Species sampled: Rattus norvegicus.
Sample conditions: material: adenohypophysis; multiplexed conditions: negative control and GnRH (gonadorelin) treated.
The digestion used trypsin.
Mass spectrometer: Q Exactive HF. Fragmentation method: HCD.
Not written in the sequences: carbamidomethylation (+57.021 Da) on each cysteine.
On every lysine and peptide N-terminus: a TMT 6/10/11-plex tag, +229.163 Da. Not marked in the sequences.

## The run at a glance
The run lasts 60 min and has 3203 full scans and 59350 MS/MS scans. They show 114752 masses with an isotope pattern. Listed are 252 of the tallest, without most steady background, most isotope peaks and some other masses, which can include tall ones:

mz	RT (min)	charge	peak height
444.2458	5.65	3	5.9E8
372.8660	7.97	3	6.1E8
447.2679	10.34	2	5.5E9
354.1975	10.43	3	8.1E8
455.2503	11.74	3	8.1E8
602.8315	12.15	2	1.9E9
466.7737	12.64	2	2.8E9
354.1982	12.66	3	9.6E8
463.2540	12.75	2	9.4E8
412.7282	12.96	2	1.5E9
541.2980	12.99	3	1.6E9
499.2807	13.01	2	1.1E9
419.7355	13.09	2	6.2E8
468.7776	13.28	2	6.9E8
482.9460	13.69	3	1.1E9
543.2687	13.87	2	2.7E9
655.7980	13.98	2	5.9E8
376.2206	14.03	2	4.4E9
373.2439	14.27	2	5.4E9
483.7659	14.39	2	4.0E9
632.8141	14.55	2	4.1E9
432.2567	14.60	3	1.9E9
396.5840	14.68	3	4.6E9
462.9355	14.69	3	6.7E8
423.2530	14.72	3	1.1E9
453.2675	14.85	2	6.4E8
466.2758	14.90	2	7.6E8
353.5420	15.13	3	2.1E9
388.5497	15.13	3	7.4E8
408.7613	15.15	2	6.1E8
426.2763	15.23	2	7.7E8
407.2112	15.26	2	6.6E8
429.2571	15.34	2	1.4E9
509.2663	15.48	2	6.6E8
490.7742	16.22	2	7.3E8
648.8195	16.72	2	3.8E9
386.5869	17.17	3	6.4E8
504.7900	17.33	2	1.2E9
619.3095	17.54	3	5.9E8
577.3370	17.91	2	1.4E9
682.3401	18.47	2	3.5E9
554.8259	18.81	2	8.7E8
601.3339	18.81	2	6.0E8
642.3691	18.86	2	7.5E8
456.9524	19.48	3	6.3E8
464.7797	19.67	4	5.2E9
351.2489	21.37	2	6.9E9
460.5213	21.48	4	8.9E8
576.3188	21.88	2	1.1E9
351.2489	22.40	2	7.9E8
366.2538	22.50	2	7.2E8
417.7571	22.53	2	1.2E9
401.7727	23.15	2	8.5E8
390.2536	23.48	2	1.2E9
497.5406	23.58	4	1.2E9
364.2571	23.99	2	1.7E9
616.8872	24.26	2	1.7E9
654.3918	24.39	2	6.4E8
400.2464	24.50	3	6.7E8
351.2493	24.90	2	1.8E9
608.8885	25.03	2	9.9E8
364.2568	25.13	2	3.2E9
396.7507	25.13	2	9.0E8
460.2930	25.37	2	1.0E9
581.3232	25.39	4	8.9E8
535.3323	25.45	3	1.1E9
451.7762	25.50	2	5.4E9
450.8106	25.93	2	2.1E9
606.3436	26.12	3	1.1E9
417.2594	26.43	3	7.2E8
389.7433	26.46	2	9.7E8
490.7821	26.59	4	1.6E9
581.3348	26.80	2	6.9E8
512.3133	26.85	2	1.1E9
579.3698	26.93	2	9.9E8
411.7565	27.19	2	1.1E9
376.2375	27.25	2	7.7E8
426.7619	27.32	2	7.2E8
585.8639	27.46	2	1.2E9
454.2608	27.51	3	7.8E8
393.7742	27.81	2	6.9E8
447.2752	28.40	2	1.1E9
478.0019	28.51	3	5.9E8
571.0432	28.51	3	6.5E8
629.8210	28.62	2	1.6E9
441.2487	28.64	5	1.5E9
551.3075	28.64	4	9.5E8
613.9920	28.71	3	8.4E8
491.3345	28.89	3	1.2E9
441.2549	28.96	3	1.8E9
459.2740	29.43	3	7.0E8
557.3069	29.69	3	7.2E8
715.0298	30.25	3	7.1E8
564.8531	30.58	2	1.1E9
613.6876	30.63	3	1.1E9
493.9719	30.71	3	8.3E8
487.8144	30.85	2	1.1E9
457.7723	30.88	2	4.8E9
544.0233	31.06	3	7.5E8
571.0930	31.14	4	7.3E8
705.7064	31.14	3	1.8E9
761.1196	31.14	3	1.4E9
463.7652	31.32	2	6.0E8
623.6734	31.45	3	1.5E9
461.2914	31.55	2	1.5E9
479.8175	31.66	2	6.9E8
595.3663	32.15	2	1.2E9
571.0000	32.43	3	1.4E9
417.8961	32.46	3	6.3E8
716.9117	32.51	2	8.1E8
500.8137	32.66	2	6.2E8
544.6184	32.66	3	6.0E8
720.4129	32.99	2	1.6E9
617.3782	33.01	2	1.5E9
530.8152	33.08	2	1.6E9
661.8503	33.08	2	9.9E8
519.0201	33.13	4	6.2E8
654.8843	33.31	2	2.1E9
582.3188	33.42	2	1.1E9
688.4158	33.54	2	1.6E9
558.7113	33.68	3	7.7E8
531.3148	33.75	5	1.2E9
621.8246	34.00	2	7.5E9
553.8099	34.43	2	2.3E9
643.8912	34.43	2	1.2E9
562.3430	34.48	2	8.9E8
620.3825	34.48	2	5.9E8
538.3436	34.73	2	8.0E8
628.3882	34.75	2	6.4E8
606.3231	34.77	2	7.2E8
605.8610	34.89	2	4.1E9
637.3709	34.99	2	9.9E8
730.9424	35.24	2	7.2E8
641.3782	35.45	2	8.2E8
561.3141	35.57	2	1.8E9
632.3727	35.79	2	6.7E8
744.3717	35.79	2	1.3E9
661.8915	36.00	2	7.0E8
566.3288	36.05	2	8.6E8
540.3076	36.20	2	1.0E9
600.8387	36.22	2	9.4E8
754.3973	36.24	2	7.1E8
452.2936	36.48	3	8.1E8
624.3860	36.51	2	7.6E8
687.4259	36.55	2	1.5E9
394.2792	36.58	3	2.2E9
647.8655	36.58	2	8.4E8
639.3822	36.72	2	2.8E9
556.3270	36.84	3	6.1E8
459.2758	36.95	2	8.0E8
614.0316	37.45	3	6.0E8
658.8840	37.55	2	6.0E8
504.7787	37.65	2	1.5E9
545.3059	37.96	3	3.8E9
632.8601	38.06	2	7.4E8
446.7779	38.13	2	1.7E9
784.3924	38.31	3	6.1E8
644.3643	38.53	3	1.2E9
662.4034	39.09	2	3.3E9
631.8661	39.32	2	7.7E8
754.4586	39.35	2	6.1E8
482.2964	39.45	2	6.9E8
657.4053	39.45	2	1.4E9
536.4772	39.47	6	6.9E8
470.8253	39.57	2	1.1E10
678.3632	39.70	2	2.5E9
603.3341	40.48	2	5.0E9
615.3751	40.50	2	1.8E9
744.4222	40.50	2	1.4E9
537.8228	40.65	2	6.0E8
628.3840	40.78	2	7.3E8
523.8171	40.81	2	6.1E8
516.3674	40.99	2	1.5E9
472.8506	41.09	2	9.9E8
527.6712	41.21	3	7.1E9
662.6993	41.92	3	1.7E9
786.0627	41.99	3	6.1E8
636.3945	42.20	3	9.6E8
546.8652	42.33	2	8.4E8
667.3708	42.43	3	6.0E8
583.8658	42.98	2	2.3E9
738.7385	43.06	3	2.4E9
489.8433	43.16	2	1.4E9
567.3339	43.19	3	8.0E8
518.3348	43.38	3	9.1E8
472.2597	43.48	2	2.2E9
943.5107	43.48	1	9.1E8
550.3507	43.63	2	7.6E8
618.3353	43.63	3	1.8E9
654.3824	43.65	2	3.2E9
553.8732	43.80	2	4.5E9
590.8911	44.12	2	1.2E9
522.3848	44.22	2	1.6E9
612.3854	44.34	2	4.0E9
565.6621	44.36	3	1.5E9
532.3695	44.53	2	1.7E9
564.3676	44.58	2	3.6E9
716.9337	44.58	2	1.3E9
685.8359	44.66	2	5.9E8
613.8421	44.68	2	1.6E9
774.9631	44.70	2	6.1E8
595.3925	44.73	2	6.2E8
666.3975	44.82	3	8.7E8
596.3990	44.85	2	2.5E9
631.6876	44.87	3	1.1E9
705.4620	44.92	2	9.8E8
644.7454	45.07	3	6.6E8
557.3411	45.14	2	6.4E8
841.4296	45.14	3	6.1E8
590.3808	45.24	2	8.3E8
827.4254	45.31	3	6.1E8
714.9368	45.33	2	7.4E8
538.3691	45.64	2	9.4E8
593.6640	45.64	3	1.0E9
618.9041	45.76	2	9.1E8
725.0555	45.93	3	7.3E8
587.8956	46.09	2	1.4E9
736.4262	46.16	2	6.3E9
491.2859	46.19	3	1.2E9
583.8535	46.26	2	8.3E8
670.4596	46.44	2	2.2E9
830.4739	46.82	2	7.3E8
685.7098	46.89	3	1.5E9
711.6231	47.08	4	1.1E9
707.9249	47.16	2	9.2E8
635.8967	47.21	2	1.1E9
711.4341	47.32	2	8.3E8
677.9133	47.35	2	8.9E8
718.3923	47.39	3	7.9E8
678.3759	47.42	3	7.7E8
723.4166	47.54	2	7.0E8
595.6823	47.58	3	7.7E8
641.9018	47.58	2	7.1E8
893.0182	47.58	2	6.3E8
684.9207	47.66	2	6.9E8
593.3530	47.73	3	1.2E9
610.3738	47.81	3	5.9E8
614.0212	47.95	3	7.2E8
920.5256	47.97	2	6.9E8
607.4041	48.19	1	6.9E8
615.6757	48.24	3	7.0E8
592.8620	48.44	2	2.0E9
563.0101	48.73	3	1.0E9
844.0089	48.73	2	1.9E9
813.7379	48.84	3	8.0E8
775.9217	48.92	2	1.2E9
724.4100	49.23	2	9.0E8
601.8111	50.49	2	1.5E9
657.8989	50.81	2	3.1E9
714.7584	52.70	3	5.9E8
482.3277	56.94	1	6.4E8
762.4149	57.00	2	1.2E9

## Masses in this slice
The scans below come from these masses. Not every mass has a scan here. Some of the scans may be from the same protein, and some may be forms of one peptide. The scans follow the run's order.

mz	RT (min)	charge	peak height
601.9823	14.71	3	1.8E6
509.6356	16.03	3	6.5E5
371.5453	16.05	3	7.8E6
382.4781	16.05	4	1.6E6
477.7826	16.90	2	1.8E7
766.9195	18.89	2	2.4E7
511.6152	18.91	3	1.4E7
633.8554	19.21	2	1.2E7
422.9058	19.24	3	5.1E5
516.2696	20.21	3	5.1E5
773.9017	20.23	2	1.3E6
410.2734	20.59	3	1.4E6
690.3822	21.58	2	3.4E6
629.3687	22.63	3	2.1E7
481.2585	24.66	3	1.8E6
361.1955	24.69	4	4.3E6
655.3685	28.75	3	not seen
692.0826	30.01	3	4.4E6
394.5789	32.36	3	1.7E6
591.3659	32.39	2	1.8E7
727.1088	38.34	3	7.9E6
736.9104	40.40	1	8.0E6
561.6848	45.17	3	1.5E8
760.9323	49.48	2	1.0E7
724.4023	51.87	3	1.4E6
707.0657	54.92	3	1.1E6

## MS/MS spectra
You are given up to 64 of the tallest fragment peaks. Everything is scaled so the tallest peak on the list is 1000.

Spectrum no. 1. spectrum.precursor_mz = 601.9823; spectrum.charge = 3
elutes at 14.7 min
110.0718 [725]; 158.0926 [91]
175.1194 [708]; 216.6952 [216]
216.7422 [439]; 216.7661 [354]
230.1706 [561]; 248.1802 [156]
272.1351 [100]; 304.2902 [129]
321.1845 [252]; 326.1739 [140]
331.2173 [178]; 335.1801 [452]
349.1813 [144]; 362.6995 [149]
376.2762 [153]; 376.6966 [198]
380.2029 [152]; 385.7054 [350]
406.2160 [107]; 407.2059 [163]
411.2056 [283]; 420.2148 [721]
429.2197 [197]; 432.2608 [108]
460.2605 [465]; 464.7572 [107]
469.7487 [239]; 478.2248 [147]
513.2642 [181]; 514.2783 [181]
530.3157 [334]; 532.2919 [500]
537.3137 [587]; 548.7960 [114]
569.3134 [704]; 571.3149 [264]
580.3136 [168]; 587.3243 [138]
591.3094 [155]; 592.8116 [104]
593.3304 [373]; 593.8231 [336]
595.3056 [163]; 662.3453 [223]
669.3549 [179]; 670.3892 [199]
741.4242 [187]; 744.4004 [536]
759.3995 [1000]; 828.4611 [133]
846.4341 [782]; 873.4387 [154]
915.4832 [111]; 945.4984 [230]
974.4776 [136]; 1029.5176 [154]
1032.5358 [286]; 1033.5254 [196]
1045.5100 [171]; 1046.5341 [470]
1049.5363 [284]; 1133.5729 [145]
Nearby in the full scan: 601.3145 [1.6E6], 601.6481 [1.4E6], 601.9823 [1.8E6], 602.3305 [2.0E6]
Assignments: 175.12 = y1 +R | 349.18 = y3 +SS | 478.22 = y4 +E | 591.31 = y5 +I | 662.35 = y6 +A | 759.40 = y7 +P | 380.20 = y7^2 | 846.43 = y8 +S | 945.50 = y9 +V | 1032.54 = y10 +S | 1133.57 = y11 +T | 532.29 = b3 +NST | 669.35 = b4 +H | 335.18 = b4^2 | 385.71 = b5^2 +T | 429.22 = b6^2 +S | 158.09 = y1-NH3 | 514.28 = b3-H2O | 326.17 = b4-H2O^2 | 376.70 = b5-H2O^2 | 420.21 = b6-H2O^2 | 469.75 = b7-H2O^2 | 513.26 = b8-H2O^2 | 595.31 = precursor-H2O^3 | 110.07 = imm. H | 230.17 = cleaved tag
First choice: NSTHTSVSPAIESSR selected as M+2 (confident)
Protein: Zinc finger CCCH-type antiviral protein 1 (Zc3hav1, Q8K3Y6)

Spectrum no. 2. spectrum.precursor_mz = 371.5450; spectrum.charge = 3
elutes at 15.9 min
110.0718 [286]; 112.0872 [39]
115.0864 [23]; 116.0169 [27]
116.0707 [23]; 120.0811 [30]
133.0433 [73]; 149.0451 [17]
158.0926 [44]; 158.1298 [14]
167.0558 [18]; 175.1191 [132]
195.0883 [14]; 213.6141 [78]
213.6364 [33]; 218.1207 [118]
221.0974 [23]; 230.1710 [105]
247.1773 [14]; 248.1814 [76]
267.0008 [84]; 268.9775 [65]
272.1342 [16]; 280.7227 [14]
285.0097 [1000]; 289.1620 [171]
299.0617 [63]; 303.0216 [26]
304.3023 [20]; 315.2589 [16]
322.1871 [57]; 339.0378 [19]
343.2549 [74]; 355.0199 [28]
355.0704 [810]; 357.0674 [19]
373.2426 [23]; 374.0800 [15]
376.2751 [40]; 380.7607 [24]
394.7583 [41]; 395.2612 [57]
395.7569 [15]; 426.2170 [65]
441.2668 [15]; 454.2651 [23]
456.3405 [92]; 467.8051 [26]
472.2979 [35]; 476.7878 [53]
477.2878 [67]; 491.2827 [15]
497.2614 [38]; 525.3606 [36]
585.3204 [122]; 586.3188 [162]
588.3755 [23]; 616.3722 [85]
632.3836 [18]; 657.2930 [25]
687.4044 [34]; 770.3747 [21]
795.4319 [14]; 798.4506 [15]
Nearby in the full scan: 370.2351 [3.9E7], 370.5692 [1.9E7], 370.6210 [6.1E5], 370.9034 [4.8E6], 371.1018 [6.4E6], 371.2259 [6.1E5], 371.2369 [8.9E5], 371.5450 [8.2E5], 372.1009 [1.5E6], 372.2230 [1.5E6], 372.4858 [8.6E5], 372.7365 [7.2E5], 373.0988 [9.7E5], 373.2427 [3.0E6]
Assignments: 175.12 = y1 +R | 289.16 = y3 +GG | 426.22 = y4 +H | 213.61 = y4^2 | 497.26 = y5 +A | 657.29 = y6 +C | 770.37 = y7 +L | 343.25 = b1 +I | 456.34 = b2 +L | 616.37 = b3 +C | 687.40 = b4 +A | 158.09 = y1-NH3 | 272.13 = y3-NH3 | 315.26 = a1 | 588.38 = a3 | 110.07 = imm. H | 112.09 = imm. R-NH3 | 133.04 = imm. C(cam) | 230.17 = cleaved tag
First choice: ILCAHGGR (confident)
Protein: Zinc finger CCCH-type antiviral protein 1 (Zc3hav1, Q8K3Y6)

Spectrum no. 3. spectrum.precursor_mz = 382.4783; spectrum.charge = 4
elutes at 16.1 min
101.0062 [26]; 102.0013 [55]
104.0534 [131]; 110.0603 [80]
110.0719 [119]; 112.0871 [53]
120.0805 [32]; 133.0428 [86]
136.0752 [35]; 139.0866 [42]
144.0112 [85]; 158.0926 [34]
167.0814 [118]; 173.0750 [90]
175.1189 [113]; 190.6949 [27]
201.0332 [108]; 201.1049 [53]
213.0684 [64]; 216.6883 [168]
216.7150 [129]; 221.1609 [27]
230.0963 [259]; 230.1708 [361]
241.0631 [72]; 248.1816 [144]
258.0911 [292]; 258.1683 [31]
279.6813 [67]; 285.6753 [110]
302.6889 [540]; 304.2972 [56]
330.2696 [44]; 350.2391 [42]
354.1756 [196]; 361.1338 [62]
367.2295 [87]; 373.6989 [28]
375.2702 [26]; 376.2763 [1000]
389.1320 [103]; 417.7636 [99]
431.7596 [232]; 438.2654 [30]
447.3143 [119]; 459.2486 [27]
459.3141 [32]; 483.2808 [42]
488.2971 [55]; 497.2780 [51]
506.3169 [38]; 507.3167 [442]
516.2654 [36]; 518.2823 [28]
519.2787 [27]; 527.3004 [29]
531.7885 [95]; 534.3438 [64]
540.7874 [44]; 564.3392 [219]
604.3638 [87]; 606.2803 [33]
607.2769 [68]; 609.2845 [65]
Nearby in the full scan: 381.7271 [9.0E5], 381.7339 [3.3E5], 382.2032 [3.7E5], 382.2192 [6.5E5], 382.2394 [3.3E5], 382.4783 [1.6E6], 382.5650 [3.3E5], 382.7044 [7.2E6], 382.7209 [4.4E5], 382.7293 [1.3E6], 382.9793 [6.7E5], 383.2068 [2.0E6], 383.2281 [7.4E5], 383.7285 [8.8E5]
Assignments: 376.28 = y1 +K | 447.31 = y2 +A | 534.34 = y3 +S | 367.23 = b1 +H | 431.76 = b5^2 | 497.28 = b6^2 +M | 540.79 = b7^2 +S | 531.79 = b7-H2O^2 | 104.05 = imm. M | 110.07 = imm. H | 112.09 = imm. R-NH3 | 230.17 = cleaved tag
First choice: HRPLEMSAK (confident)
Protein: rRNA biogenesis protein RRP36 (Rrp36, D3ZDJ5)

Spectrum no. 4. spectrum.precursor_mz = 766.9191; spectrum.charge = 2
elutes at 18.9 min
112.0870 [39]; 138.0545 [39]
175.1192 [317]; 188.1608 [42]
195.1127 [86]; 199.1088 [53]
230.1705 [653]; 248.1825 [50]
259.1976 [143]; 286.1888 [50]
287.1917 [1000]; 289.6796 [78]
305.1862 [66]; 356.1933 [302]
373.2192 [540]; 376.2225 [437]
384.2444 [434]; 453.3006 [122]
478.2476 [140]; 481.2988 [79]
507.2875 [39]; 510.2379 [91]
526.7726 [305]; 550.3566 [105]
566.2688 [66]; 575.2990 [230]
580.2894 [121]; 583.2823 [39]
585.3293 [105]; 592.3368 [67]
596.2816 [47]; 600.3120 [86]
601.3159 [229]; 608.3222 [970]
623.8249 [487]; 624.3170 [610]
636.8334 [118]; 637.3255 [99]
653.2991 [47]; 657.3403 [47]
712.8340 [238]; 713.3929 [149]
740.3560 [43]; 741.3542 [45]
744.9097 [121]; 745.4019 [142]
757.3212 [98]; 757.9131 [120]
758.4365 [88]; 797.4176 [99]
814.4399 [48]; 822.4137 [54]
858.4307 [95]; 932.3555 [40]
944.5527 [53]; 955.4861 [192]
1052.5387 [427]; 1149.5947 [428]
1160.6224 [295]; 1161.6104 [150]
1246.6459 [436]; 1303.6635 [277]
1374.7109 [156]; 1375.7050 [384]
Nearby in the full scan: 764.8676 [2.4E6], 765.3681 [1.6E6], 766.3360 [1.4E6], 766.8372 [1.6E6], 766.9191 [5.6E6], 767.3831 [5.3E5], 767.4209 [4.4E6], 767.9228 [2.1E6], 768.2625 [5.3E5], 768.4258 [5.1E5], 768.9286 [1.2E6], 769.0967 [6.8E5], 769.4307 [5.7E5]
Assignments: 175.12 = y1 +R | 373.22 = y3 +PT | 858.43 = y8 | 955.49 = y9 +P | 478.25 = y9^2 | 1052.54 = y10 +P | 526.77 = y10^2 | 1149.59 = y11 +P | 575.30 = y11^2 | 1246.65 = y12 +P | 623.82 = y12^2 | 287.19 = b1 +G | 384.24 = b2 +P | 481.30 = b3 +P | 1160.62 = b10 | 356.19 = y3-NH3 | 259.20 = a1 | 453.30 = a3 | 757.91 = precursor-H2O^2 | 195.11 = int PP | 199.11 = int PT | 112.09 = imm. R-NH3 | 230.17 = cleaved tag
First choice: GPPPPPTASEPTR (confident)
Protein: Transcription elongation regulator 1 (Tcerg1, A0ABK0LU61)

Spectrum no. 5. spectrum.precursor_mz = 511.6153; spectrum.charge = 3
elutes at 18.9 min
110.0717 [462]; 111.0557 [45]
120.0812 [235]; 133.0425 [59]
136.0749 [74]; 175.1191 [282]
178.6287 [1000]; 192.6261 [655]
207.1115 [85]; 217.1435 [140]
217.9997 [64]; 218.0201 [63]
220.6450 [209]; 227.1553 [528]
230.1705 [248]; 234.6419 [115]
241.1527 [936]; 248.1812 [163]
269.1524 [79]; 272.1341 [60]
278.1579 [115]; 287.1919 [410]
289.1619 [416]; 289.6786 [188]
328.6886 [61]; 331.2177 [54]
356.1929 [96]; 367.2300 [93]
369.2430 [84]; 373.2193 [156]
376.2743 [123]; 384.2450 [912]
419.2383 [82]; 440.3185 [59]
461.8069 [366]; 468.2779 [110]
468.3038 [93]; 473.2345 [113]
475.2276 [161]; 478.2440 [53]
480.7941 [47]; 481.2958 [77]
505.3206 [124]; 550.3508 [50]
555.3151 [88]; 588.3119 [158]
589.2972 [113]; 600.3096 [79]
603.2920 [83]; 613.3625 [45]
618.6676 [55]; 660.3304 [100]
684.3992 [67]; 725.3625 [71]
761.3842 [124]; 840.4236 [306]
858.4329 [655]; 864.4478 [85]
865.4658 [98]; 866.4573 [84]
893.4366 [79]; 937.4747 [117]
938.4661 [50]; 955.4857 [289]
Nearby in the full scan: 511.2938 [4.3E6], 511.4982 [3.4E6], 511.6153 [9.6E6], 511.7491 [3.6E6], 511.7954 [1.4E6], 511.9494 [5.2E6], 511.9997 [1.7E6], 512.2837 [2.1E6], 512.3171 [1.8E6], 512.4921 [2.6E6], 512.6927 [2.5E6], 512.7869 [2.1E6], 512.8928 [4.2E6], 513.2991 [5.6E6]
The same neutral mass as scan 4, at another charge and at about the same time. Recurring here: scan 4's b1, b2, b3, y1, y3, y8, y9 and y9^2.
Assignments: 175.12 = y1 +R | 373.22 = y3 +PT | 589.30 = y5 +SE | 660.33 = y6 +A | 761.38 = y7 +T | 858.43 = y8 +P | 955.49 = y9 +P | 478.24 = y9^2 | 287.19 = b1 +G | 384.25 = b2 +P | 481.30 = b3 +P | 356.19 = y3-NH3 | 840.42 = y8-H2O | 937.47 = y9-H2O | 938.47 = y9-NH3 | 230.17 = cleaved tag
First choice: GPPPPPTASEPTR (confident)
Protein: Transcription elongation regulator 1 (Tcerg1, A0ABK0LU61)

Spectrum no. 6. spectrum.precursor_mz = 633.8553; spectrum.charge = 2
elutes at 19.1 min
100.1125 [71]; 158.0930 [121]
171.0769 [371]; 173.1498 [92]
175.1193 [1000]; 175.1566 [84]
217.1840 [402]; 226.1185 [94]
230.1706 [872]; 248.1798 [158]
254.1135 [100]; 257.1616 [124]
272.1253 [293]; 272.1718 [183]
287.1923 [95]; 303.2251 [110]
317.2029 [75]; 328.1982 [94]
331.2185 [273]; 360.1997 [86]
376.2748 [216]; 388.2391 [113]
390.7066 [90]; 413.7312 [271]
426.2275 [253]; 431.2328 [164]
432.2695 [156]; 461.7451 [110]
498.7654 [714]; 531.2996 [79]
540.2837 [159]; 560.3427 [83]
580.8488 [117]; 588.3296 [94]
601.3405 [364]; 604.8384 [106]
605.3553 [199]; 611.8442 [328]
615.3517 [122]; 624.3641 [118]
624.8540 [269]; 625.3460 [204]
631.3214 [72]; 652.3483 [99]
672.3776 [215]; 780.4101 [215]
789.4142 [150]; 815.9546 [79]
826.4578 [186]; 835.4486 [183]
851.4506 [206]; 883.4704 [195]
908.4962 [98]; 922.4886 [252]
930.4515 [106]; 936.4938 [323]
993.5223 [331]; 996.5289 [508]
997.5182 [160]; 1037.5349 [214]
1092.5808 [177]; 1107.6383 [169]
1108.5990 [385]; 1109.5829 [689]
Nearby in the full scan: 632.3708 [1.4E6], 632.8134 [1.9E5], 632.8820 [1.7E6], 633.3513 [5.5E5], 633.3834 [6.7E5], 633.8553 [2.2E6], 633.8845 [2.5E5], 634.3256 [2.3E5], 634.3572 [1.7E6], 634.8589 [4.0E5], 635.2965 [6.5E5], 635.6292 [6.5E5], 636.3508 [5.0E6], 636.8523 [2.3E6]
Assignments: 175.12 = y1 +R | 615.35 = y7 | 672.38 = y8 +G | 835.45 = y9 +Y | 936.49 = y10 +T | 331.22 = b1 +T | 432.27 = b2 +T | 652.35 = b4 +YG | 780.41 = b6 +GA | 851.45 = b7 +A | 922.49 = b8 +A | 993.52 = b9 +A | 1092.58 = b10 +V | 158.09 = y1-NH3 | 257.16 = y2-NH3 | 328.20 = y3-NH3 | 303.23 = a1 | 624.85 = precursor-H2O^2 | 625.35 = precursor-NH3^2 | 230.17 = cleaved tag
First choice: TTYGGAAAAVR (confident)
Protein: Nuclear pore complex protein Nup153 (Nup153, P49791)

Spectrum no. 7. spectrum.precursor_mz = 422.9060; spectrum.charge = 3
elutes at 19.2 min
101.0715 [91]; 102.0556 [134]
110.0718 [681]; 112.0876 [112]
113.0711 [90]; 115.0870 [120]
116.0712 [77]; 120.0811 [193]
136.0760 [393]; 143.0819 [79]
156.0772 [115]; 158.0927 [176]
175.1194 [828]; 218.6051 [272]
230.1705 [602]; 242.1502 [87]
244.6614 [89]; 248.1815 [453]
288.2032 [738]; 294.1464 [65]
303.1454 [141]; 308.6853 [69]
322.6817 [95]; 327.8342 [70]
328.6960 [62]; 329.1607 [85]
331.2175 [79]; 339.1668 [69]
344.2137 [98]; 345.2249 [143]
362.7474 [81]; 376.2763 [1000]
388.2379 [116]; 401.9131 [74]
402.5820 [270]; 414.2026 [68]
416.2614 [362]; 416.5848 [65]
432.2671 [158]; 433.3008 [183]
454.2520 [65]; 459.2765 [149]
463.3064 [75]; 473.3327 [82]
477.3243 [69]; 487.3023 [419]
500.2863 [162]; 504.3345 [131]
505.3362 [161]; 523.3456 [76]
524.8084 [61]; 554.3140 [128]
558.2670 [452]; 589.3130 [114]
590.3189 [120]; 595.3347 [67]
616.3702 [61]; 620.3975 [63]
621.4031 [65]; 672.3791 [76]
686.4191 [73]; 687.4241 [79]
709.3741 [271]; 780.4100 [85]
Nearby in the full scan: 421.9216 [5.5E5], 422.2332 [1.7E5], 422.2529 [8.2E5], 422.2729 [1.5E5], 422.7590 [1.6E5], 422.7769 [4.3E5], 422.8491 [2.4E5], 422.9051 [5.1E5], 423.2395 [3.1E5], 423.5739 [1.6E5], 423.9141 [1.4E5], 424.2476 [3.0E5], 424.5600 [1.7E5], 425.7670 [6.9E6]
The same neutral mass as scan 6, at another charge and at about the same time. Shared peaks include scan 6's b1, b2, b6, y1 and y8.
Assignments: 175.12 = y1 +R | 345.22 = y3 +AV | 416.26 = y4 +A | 487.30 = y5 +A | 672.38 = y8 +GGA | 331.22 = b1 +T | 432.27 = b2 +T | 595.33 = b3 +Y | 709.37 = b5 +GG | 780.41 = b6 +A | 158.09 = y1-NH3 | 242.15 = int AAV | 112.09 = imm. R-NH3 | 136.08 = imm. Y | 230.17 = cleaved tag
First choice: TTYGGAAAAVR (confident)
Protein: Nuclear pore complex protein Nup153 (Nup153, P49791)

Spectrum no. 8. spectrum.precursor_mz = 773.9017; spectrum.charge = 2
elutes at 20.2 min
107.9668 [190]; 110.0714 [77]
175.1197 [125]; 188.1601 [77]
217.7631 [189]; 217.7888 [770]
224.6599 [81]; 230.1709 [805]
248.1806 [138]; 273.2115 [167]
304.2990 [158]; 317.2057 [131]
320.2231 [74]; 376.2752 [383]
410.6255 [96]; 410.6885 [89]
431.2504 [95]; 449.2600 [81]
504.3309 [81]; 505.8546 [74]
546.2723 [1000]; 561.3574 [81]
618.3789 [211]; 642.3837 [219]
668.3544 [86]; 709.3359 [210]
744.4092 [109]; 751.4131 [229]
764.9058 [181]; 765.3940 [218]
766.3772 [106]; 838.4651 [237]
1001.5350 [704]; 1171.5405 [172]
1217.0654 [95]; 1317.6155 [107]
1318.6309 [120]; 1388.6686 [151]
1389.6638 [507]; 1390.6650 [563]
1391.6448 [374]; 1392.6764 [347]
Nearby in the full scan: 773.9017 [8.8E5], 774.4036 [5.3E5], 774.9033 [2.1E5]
Assignments: 376.28 = y1 +K | 504.33 = y2 +Q | 561.36 = y3 +G | 618.38 = y4 +G | 838.47 = y6 +GY | 1001.54 = y7 +Y | 317.21 = b1 +S | 431.25 = b2 +N | 546.27 = b3 +D | 709.34 = b4 +Y | 1171.54 = b9 | 764.91 = precursor-H2O^2 | 765.39 = precursor-NH3^2 | 230.17 = cleaved tag
First choice: SNDYGYGGQK (confident)
Protein: Far upstream element-binding protein 1 (Fubp1, Q32PX7)

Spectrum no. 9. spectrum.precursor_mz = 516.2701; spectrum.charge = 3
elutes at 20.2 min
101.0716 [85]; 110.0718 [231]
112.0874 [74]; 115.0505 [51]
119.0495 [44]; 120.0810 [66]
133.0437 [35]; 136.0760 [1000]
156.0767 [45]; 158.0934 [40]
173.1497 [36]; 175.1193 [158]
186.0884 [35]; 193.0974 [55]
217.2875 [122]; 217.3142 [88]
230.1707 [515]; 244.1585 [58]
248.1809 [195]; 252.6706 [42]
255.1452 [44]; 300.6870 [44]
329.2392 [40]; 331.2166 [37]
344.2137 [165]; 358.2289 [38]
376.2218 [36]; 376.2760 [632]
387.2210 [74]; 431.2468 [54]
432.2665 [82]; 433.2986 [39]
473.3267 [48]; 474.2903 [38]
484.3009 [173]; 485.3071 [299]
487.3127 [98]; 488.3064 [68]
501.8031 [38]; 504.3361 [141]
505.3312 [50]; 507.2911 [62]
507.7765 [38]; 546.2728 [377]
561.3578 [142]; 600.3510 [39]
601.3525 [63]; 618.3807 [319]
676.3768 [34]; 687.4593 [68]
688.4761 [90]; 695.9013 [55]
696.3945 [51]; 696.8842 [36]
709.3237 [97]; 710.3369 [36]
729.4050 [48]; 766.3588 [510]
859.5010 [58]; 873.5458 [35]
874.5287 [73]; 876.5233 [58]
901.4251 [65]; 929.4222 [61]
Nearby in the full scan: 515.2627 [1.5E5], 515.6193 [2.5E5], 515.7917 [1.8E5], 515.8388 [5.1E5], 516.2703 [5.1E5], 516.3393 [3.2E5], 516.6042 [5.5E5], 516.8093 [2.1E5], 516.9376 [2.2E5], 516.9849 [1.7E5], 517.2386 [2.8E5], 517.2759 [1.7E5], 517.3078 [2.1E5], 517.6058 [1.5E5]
The same neutral mass as scan 8, in a different charge state and at about the same time. The peaks in common include that scan's b2, b3, y1, y2, y3 and y4.
Assignments: 376.28 = y1 +K | 504.34 = y2 +Q | 252.67 = y2^2 | 561.36 = y3 +G | 618.38 = y4 +G | 431.25 = b2 +SN | 546.27 = b3 +D | 766.36 = b5 +YG | 929.42 = b6 +Y | 487.31 = y2-NH3 | 244.16 = y2-NH3^2 | 601.35 = y4-NH3 | 901.43 = a6 | 115.05 = int GG | 158.09 = int GQ-CO | 186.09 = int GQ | 101.07 = imm. Q | 136.08 = imm. Y | 230.17 = cleaved tag
First choice: SNDYGYGGQK (confident)
Protein: Far upstream element-binding protein 1 (Fubp1, Q32PX7)

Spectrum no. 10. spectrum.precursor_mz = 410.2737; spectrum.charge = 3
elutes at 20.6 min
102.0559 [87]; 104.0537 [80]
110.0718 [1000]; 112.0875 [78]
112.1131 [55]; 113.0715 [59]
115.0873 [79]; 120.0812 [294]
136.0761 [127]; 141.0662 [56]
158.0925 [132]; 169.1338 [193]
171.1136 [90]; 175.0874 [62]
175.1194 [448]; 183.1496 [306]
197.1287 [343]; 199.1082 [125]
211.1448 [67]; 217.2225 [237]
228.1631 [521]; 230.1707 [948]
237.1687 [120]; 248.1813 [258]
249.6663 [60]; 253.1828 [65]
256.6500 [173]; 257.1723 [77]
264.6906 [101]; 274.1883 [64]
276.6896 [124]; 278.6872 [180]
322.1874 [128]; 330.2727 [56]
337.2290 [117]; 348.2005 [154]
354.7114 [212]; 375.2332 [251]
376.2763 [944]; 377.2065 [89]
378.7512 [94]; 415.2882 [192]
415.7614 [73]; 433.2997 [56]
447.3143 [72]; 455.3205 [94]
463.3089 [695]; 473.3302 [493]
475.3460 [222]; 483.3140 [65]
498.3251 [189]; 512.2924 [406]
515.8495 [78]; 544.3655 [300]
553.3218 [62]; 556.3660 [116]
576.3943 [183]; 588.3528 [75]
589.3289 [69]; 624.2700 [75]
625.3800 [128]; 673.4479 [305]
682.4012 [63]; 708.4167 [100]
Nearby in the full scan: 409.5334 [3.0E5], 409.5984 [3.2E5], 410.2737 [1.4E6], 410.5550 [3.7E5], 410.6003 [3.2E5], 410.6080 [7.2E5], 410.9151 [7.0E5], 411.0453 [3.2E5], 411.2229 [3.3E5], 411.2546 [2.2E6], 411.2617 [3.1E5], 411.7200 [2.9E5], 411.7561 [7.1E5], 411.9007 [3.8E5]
Assignments: 376.28 = y1 +K | 463.31 = y2 +S | 576.39 = y3 +I | 673.45 = y4 +P | 337.23 = y4^2 | 556.37 = b3 +QVV | 230.17 = cleaved tag
First choice: QVVPISK (fairly confident)
Protein: rRNA biogenesis protein RRP36 (Rrp36, D3ZDJ5)

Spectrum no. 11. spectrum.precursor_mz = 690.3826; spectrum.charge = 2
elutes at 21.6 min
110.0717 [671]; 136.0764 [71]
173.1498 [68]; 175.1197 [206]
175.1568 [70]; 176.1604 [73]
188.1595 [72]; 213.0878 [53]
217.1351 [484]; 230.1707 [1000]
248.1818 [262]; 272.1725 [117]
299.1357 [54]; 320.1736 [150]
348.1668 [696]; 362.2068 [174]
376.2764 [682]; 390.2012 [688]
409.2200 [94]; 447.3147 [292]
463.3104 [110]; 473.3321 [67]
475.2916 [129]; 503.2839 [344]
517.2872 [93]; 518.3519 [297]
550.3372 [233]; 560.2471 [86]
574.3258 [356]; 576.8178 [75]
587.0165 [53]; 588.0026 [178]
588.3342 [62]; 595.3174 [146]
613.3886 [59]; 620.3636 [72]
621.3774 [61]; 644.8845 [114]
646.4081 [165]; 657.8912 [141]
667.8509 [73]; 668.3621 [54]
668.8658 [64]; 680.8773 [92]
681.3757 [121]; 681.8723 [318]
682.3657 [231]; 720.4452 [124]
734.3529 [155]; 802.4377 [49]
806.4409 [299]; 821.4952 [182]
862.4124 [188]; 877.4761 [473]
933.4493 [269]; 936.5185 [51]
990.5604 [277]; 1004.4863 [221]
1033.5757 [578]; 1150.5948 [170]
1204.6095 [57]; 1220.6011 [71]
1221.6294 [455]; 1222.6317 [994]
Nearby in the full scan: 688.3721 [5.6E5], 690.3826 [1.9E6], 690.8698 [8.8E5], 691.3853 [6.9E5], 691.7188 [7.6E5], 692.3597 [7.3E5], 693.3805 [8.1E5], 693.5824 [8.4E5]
Assignments: 376.28 = y1 +K | 447.31 = y2 +A | 518.35 = y3 +A | 646.41 = y4 +Q | 806.44 = y5 +C | 877.48 = y6 +A | 990.56 = y7 +I | 390.20 = b1 +C | 503.28 = b2 +I | 574.33 = b3 +A | 734.35 = b4 +C | 862.41 = b5 +Q | 933.45 = b6 +A | 1004.49 = b7 +A | 362.21 = a1 | 475.29 = a2 | 681.38 = precursor-H2O^2 | 681.87 = precursor-NH3^2 | 230.17 = cleaved tag
First choice: CIACQAAK (confident)
Protein: Nuclear pore complex protein Nup153 (Nup153, P49791)

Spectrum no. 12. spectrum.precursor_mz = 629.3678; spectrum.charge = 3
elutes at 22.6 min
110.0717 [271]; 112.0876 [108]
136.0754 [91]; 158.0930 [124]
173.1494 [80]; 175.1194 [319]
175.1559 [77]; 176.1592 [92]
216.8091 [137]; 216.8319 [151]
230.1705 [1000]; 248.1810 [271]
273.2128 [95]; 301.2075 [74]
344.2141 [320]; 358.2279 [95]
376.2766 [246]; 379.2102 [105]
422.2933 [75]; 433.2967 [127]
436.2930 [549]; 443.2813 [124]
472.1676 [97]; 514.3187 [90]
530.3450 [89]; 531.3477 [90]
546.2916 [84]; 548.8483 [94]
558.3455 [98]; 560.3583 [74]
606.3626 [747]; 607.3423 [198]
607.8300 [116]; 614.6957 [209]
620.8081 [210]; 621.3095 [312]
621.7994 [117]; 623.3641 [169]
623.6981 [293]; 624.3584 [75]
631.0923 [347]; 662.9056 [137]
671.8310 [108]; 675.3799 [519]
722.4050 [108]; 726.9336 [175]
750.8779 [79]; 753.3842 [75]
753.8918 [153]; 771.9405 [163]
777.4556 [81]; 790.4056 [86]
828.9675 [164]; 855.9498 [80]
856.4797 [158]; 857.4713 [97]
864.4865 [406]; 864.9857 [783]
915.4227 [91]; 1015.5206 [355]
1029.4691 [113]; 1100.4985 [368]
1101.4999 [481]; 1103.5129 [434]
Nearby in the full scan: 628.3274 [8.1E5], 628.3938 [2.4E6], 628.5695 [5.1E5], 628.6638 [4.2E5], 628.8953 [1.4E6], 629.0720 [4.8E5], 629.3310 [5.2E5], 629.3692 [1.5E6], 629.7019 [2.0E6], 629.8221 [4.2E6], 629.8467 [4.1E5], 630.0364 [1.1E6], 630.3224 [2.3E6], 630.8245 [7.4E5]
Assignments: 175.12 = y1 +R | 675.38 = y6 | 790.41 = y7 +D | 1015.52 = y9 +PQ | 722.41 = y11^2 +AK | 771.94 = y12^2 +V | 344.21 = b1 +N | 443.28 = b2 +V | 514.32 = b3 +A | 436.29 = b4^2 +K | 548.85 = b6^2 +PQ | 606.36 = b7^2 +D | 662.91 = b8^2 +L | 726.93 = b9^2 +Q | 777.46 = b10^2 +T | 158.09 = y1-NH3 | 623.36 = precursor-H2O^3 | 623.70 = precursor-NH3^3 | 112.09 = imm. R-NH3 | 230.17 = cleaved tag
First choice: NVAKPQDLQTTGR (confident)
Protein: Zinc finger CCCH-type antiviral protein 1 (Zc3hav1, Q8K3Y6)

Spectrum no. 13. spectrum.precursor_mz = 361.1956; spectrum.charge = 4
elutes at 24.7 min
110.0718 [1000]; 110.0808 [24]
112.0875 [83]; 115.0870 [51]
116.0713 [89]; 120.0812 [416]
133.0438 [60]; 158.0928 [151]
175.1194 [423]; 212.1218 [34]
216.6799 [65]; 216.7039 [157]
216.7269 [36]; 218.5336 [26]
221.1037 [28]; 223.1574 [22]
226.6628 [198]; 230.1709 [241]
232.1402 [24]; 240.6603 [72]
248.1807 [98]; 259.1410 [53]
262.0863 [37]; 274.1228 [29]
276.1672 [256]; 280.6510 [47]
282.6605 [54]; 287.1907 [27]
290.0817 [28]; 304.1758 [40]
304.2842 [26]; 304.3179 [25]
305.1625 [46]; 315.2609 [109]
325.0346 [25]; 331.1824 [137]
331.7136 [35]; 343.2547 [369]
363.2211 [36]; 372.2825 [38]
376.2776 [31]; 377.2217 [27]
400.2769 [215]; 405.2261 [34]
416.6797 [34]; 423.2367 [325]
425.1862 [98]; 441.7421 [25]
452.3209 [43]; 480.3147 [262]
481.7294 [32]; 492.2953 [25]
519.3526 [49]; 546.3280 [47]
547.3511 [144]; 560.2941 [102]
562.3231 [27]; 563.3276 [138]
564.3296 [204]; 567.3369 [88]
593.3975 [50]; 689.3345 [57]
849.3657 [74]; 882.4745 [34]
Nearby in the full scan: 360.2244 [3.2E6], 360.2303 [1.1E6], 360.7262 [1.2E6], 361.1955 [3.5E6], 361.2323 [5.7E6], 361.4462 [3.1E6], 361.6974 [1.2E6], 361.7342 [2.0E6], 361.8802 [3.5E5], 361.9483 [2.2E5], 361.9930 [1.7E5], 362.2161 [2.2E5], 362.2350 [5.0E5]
Assignments: 175.12 = y1 +R | 276.17 = y2 +T | 423.24 = y3 +F | 212.12 = y3^2 | 560.29 = y4 +H | 280.65 = y4^2 | 689.33 = y5 +E | 849.37 = y6 +C | 425.19 = y6^2 | 481.73 = y7^2 +I | 343.25 = b1 +L | 480.31 = b2 +H | 240.66 = b2^2 | 593.40 = b3 +I | 377.22 = b4^2 +C | 882.47 = b5 +E | 441.74 = b5^2 | 158.09 = y1-NH3 | 259.14 = y2-NH3 | 405.23 = y3-H2O | 416.68 = y6-NH3^2 | 315.26 = a1 | 452.32 = a2 | 262.09 = int CE-CO | 274.12 = int IC | 290.08 = int CE | 110.07 = imm. H | 112.09 = imm. R-NH3 | 120.08 = imm. F | 133.04 = imm. C(cam) | 230.17 = cleaved tag
First choice: LHICEHFTR (confident)
Protein: Zinc finger CCCH-type antiviral protein 1 (Zc3hav1, Q8K3Y6)

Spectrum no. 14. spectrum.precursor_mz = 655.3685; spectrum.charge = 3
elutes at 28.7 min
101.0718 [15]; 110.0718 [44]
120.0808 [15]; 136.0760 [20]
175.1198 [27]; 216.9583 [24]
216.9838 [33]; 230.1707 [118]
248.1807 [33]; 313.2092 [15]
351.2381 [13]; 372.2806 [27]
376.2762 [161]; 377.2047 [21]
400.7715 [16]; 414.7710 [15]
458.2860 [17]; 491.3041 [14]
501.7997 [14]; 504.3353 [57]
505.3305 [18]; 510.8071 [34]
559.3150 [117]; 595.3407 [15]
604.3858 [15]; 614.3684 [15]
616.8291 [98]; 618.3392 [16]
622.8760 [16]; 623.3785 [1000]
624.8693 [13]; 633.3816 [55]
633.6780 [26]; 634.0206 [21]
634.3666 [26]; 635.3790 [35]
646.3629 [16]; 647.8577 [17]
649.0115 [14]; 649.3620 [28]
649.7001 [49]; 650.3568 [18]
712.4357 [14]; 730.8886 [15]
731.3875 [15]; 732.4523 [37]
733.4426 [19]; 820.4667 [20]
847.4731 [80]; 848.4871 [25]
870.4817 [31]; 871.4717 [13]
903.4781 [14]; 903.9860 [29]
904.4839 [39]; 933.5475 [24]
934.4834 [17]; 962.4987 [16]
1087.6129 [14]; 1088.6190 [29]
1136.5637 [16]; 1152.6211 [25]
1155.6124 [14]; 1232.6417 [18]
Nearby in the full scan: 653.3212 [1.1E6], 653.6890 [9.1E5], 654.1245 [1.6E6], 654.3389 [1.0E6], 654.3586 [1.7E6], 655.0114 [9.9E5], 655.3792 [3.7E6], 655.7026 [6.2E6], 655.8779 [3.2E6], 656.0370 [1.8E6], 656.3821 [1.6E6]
Assignments: 376.28 = y1 +K | 504.34 = y2 +Q | 633.38 = y3 +E | 732.45 = y4 +V | 847.47 = y5 +D | 962.50 = y6 +N[Deamidated] | 1136.56 = y8 +SS | 414.77 = b5^2 | 458.29 = b6^2 +S | 501.80 = b7^2 +S | 559.32 = b8^2 +N[Deamidated] | 1232.64 = b9 +D | 616.83 = b9^2 | 730.89 = b11^2 +VE | 712.44 = b4-NH3 | 649.36 = precursor-H2O^3 | 649.70 = precursor-NH3^3 | 101.07 = imm. Q | 120.08 = imm. F | 230.17 = cleaved tag | 731.39 = b11^2 iso1
First choice: RPVFVSSN[Deamidated]DVEQK (confident)
Protein: Zinc finger CCCH-type antiviral protein 1 (Zc3hav1, Q8K3Y6)

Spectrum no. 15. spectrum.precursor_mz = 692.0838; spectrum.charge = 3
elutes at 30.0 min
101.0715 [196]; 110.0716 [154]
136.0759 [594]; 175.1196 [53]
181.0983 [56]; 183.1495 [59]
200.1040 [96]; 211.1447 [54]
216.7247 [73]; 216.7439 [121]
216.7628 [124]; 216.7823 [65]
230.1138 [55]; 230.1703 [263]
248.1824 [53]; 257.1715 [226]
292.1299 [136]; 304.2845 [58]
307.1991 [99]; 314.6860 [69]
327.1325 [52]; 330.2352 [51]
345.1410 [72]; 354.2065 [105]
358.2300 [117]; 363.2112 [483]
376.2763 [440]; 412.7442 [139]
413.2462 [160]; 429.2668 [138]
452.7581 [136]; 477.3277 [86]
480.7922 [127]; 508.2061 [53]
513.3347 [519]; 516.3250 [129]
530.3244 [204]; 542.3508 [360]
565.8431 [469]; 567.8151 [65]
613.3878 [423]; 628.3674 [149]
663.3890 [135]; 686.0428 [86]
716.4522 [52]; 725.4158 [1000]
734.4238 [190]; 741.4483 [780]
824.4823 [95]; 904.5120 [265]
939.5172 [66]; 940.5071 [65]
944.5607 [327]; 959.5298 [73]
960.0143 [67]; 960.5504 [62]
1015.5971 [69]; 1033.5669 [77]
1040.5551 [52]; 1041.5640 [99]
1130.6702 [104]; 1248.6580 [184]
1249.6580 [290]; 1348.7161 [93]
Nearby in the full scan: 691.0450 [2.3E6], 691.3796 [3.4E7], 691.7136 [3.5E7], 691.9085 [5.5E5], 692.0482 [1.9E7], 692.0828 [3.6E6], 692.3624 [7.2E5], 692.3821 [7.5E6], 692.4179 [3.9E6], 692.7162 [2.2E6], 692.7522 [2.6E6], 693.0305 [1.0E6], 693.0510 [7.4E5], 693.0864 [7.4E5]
Assignments: 376.28 = y1 +K | 477.33 = y2 +T | 663.39 = y4 +GE | 734.42 = y5 +A | 944.56 = y7 +PI | 1015.60 = y8 +A | 480.79 = b4^2 | 530.32 = b5^2 +V | 1130.67 = b6 +A | 565.84 = b6^2 | 230.17 = cleaved tag
First choice: KVCNVAPIAGETK (confident)
Protein: Nucleolar GTP-binding protein 2 (Gnl2, F7ENI9)

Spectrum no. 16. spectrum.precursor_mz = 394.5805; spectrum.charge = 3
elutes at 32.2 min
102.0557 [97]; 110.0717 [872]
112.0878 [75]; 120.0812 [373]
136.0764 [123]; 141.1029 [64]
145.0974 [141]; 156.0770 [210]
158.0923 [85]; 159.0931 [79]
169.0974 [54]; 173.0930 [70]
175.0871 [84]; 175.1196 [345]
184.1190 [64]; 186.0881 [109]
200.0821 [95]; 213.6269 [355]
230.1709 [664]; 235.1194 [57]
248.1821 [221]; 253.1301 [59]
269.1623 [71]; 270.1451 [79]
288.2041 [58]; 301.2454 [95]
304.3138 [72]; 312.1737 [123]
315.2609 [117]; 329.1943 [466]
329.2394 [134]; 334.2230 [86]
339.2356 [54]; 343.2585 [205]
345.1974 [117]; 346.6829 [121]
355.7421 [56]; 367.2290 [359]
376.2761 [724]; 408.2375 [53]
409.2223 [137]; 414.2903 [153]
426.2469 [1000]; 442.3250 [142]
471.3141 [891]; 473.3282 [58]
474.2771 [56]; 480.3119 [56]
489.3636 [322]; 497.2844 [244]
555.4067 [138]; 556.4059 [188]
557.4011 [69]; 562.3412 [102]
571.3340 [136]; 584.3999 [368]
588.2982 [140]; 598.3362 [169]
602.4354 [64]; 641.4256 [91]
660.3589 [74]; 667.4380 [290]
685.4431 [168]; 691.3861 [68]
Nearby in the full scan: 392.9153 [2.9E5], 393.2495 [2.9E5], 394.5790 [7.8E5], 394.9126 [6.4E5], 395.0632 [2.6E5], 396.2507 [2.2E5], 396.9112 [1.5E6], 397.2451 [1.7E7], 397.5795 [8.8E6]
Assignments: 175.12 = y1 +R | 329.19 = y3 +PG | 426.25 = y4 +P | 213.63 = y4^2 | 497.28 = y5 +A | 598.34 = y6 +T | 343.26 = b1 +I | 414.29 = b2 +A | 471.31 = b3 +G | 584.40 = b4 +I | 685.44 = b5 +T | 158.09 = y1-NH3 | 408.24 = y4-H2O | 409.22 = y4-NH3 | 667.44 = b5-H2O | 315.26 = a1 | 556.41 = a4 | 141.10 = int AP-CO | 145.10 = int TA-CO | 169.10 = int AP | 173.09 = int TA | 270.15 = int TAP | 112.09 = imm. R-NH3 | 230.17 = cleaved tag
First choice: IAGITAPPGR (confident)
Protein: Succinate--CoA ligase [ADP/GDP-forming] subunit alpha, mitochondrial (Suclg1, P13086)

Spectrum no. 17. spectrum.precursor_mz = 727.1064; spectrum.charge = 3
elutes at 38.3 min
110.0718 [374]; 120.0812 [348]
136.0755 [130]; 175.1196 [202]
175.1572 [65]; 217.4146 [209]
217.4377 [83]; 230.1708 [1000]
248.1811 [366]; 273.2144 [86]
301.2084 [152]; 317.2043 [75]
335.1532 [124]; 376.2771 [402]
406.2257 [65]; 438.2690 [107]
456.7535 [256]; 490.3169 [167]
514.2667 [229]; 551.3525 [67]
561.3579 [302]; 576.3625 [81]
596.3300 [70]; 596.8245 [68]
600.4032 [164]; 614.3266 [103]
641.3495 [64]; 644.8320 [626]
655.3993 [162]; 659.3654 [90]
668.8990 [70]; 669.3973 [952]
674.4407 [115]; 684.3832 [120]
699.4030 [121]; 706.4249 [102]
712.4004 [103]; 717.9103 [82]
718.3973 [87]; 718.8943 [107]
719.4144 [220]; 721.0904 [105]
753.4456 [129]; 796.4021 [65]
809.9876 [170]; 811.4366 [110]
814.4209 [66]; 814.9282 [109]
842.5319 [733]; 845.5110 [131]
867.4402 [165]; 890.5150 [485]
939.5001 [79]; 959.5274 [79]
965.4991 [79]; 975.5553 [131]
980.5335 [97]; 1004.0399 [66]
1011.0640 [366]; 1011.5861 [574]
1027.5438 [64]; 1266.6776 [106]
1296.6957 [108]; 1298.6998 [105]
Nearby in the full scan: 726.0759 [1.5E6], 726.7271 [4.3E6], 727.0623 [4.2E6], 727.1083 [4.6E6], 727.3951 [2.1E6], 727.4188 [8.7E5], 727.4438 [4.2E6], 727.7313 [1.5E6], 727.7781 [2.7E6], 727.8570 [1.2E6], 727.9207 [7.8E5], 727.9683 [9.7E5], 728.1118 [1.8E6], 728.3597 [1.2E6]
Assignments: 376.28 = y1 +K | 490.32 = y3 +GG | 561.36 = y4 +A | 674.44 = y5 +I | 842.53 = y7 +PA | 600.40 = y8^2 +K | 317.20 = b1 +S | 796.40 = b6 | 867.44 = b7 +A | 980.53 = b8 +I | 669.40 = b9^2 +K | 717.91 = b10^2 +P | 753.45 = b11^2 +A | 809.99 = b12^2 +I | 845.51 = b13^2 +A | 721.09 = precursor-H2O^3 | 120.08 = imm. F | 230.17 = cleaved tag
First choice: SSTSGFAIKPAIAGGK (confident)
Protein: Zinc finger CCCH-type antiviral protein 1 (Zc3hav1, Q8K3Y6)

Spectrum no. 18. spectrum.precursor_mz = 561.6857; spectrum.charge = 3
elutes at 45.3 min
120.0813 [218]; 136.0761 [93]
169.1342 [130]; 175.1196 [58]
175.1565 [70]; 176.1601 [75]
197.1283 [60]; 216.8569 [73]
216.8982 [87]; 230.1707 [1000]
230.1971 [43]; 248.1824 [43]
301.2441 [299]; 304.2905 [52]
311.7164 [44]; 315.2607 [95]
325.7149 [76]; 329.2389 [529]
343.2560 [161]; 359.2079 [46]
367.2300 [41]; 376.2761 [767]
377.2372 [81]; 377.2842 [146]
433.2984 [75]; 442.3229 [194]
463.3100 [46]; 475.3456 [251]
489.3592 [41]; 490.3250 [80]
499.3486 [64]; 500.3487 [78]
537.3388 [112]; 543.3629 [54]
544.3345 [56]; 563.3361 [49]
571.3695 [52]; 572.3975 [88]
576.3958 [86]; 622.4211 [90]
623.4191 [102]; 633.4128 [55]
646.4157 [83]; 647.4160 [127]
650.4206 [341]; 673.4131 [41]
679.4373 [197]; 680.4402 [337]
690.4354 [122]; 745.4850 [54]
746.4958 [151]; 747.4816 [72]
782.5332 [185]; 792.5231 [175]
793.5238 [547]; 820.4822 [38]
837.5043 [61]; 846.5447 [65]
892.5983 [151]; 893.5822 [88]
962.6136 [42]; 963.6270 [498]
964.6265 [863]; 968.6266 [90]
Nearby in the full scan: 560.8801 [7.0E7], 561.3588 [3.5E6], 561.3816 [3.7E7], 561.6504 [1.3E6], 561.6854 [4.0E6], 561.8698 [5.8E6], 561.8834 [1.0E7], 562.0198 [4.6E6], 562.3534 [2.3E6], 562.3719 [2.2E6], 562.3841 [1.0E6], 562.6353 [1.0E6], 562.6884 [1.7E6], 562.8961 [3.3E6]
Assignments: 376.28 = y1 +K | 475.35 = y2 +V | 576.40 = y3 +T | 690.44 = y4 +N | 837.50 = y5 +F | 367.23 = b1 +H | 537.34 = b3 +LG | 650.42 = b4 +L | 325.71 = b4^2 | 747.48 = b5 +P | 846.54 = b6 +V | 673.41 = y4-NH3 | 820.48 = y5-NH3 | 622.42 = a4 | 120.08 = imm. F | 230.17 = cleaved tag
First choice: HLGLPVFNTVK (confident)
Protein: Succinate--CoA ligase [ADP/GDP-forming] subunit alpha, mitochondrial (Suclg1, P13086)

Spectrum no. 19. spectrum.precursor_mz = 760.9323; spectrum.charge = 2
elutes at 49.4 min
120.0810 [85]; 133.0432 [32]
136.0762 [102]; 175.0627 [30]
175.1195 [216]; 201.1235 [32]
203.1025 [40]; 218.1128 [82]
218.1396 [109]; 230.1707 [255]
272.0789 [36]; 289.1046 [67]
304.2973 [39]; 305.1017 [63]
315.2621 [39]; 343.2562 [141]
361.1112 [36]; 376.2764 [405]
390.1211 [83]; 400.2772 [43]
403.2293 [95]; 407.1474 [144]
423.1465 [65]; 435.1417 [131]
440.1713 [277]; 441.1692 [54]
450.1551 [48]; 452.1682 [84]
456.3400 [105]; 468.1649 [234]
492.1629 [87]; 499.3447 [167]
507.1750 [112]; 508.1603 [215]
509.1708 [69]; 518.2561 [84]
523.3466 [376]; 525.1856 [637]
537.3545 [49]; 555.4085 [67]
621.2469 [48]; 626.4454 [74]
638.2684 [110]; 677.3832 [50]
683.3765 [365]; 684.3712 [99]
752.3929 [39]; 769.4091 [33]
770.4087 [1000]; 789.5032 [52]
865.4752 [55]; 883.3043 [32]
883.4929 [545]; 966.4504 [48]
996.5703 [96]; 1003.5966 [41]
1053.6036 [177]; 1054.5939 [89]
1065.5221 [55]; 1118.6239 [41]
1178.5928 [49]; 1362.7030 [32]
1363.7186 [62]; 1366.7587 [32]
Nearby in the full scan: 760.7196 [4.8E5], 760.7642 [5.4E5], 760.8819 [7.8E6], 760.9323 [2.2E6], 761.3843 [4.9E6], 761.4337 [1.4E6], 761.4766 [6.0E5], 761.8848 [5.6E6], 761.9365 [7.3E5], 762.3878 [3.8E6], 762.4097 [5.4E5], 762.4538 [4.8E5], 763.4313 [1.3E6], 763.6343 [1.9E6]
Assignments: 175.12 = y1 +R | 403.23 = y3 +LD | 518.26 = y4 +D | 966.45 = y8 | 1065.52 = y9 +V | 1178.59 = y10 +I | 343.26 = b1 +L | 456.34 = b2 +I | 555.41 = b3 +V | 626.45 = b4 +A | 789.50 = b5 +Y | 1003.60 = b7 +VD | 1118.62 = b8 +D | 315.26 = a1 | 136.08 = imm. Y | 230.17 = cleaved tag
First choice: LIVAYVDDLDR (fairly confident)
Protein: Transcription elongation regulator 1 (Tcerg1, A0ABK0LU61)

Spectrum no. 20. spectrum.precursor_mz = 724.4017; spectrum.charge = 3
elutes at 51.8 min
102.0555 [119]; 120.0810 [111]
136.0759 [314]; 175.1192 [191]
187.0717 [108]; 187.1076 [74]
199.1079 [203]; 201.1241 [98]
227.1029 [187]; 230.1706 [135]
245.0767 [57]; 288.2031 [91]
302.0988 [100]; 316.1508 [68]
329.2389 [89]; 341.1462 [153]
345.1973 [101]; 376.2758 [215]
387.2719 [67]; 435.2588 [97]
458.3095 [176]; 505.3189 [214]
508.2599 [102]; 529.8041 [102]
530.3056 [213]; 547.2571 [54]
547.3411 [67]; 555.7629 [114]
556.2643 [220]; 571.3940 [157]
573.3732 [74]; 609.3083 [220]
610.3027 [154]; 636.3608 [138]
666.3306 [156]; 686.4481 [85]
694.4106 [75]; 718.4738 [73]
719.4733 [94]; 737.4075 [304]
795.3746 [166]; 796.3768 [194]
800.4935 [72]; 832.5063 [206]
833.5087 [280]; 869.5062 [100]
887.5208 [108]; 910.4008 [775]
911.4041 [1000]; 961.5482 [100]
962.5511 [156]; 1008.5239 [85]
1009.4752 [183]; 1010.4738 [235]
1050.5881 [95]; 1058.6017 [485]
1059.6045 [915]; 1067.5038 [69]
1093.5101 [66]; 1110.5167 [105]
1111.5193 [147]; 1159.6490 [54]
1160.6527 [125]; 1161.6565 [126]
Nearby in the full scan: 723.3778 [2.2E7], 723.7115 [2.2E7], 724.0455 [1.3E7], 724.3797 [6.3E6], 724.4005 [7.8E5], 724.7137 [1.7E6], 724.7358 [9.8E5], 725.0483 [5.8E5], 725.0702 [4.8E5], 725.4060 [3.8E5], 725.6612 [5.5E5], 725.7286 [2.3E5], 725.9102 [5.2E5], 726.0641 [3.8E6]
Assignments: 376.28 = y1 +K | 505.32 = y2 +E | 636.36 = y3 +M | 737.41 = y4 +T | 1008.52 = y7 +DGV | 329.24 = b1 +V | 686.45 = b4 +PFL | 800.49 = b5 +N | 887.52 = b6 +S | 1050.59 = b7 +Y | 869.51 = b6-H2O | 102.06 = imm. E | 120.08 = imm. F | 136.08 = imm. Y | 230.17 = cleaved tag
First choice: VPFLNSYIDGVTMEK (confident)
Protein: Zinc finger CCCH-type antiviral protein 1 (Zc3hav1, Q8K3Y6)

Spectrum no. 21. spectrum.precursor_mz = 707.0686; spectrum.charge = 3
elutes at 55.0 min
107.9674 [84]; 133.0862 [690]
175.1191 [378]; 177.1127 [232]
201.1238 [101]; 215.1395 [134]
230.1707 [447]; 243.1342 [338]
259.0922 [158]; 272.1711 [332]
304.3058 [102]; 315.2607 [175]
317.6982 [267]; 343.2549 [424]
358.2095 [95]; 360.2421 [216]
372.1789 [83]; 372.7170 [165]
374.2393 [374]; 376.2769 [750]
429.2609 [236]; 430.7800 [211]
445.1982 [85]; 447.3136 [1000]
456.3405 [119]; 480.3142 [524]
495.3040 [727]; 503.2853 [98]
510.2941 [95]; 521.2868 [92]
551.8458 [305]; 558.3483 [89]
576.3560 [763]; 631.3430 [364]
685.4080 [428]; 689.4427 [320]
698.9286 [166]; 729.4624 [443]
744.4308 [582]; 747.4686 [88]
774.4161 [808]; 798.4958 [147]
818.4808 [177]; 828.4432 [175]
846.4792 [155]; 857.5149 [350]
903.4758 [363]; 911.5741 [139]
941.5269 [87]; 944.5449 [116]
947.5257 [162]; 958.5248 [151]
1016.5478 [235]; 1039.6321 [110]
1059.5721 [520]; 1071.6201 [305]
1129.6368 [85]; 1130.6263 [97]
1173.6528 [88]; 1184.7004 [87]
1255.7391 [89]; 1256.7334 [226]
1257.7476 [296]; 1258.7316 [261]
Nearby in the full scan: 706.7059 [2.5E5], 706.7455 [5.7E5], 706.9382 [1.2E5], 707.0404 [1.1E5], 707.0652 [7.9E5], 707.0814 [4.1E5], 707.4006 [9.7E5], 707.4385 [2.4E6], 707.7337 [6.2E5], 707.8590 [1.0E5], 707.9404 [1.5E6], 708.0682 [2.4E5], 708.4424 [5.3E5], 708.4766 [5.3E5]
Assignments: 376.28 = y1 +K | 447.31 = y2 +A | 576.36 = y3 +E | 689.44 = y4 +L | 818.48 = y5 +E | 947.53 = y6 +E | 503.29 = b2 +CL | 631.34 = b3 +Q | 744.43 = b4 +L | 857.51 = b5 +L | 944.54 = b6 +S | 1059.57 = b7 +D | 558.35 = y3-H2O | 372.18 = int LEE | 230.17 = cleaved tag
First choice: CLQLLSDLEELEAK (fairly confident)
Protein: Vacuolar ATPase assembly protein VMA22 (Ccdc115, F7FFC1)

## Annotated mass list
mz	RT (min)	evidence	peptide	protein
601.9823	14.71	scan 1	NSTHTSVSPAIESSR selected as M+2	Zc3hav1
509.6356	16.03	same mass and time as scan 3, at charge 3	HRPLEMSAK	Rrp36
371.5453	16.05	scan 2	ILCAHGGR	Zc3hav1
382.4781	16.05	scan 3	HRPLEMSAK	Rrp36
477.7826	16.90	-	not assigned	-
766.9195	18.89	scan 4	GPPPPPTASEPTR	Tcerg1
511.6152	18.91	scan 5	GPPPPPTASEPTR	Tcerg1
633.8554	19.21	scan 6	TTYGGAAAAVR	Nup153
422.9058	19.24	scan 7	TTYGGAAAAVR	Nup153
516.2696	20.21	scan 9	SNDYGYGGQK	Fubp1
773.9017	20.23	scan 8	SNDYGYGGQK	Fubp1
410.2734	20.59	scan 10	QVVPISK	Rrp36
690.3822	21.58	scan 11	CIACQAAK	Nup153
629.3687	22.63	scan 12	NVAKPQDLQTTGR	Zc3hav1
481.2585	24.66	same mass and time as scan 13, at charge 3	LHICEHFTR	Zc3hav1
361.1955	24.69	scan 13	LHICEHFTR	Zc3hav1
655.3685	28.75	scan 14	RPVFVSSN[Deamidated]DVEQK	Zc3hav1
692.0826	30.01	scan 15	KVCNVAPIAGETK	Gnl2
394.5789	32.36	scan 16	IAGITAPPGR	Suclg1
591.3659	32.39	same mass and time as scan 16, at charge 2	IAGITAPPGR	Suclg1
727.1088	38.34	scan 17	SSTSGFAIKPAIAGGK	Zc3hav1
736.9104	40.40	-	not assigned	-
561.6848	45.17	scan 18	HLGLPVFNTVK	Suclg1
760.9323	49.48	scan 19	LIVAYVDDLDR	Tcerg1
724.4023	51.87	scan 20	VPFLNSYIDGVTMEK	Zc3hav1
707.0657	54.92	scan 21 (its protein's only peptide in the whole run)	CLQLLSDLEELEAK	Ccdc115 (rests on one peptide)

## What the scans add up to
- Scans 1, 2, 12, 13, 14, 17 and 20: 7 peptides of Zinc finger CCCH-type antiviral protein 1 (Zc3hav1, Q8K3Y6). These scans cover residues 13-20, 171-179, 382-396, 424-436, 482-497, 548-562 and 759-771 of its 776 residues.
- Scans 3 and 10: 2 peptides of rRNA biogenesis protein RRP36 (Rrp36, D3ZDJ5). These scans cover residues 77-85 and 93-99 of its 245 residues.
- Scans 4, 5 and 19: 2 peptides of Transcription elongation regulator 1 (Tcerg1, A0ABK0LU61). These scans cover residues 1081-1091 and 1093-1105 of its 1109 residues.
- Scans 6, 7 and 11: 2 peptides of Nuclear pore complex protein Nup153 (Nup153, P49791). These scans cover residues 265-275 and 678-685 of its 1468 residues.
- Scans 16 and 18: 2 peptides of Succinate--CoA ligase [ADP/GDP-forming] subunit alpha, mitochondrial (Suclg1, P13086). These scans cover residues 95-105 and 286-295 of its 346 residues.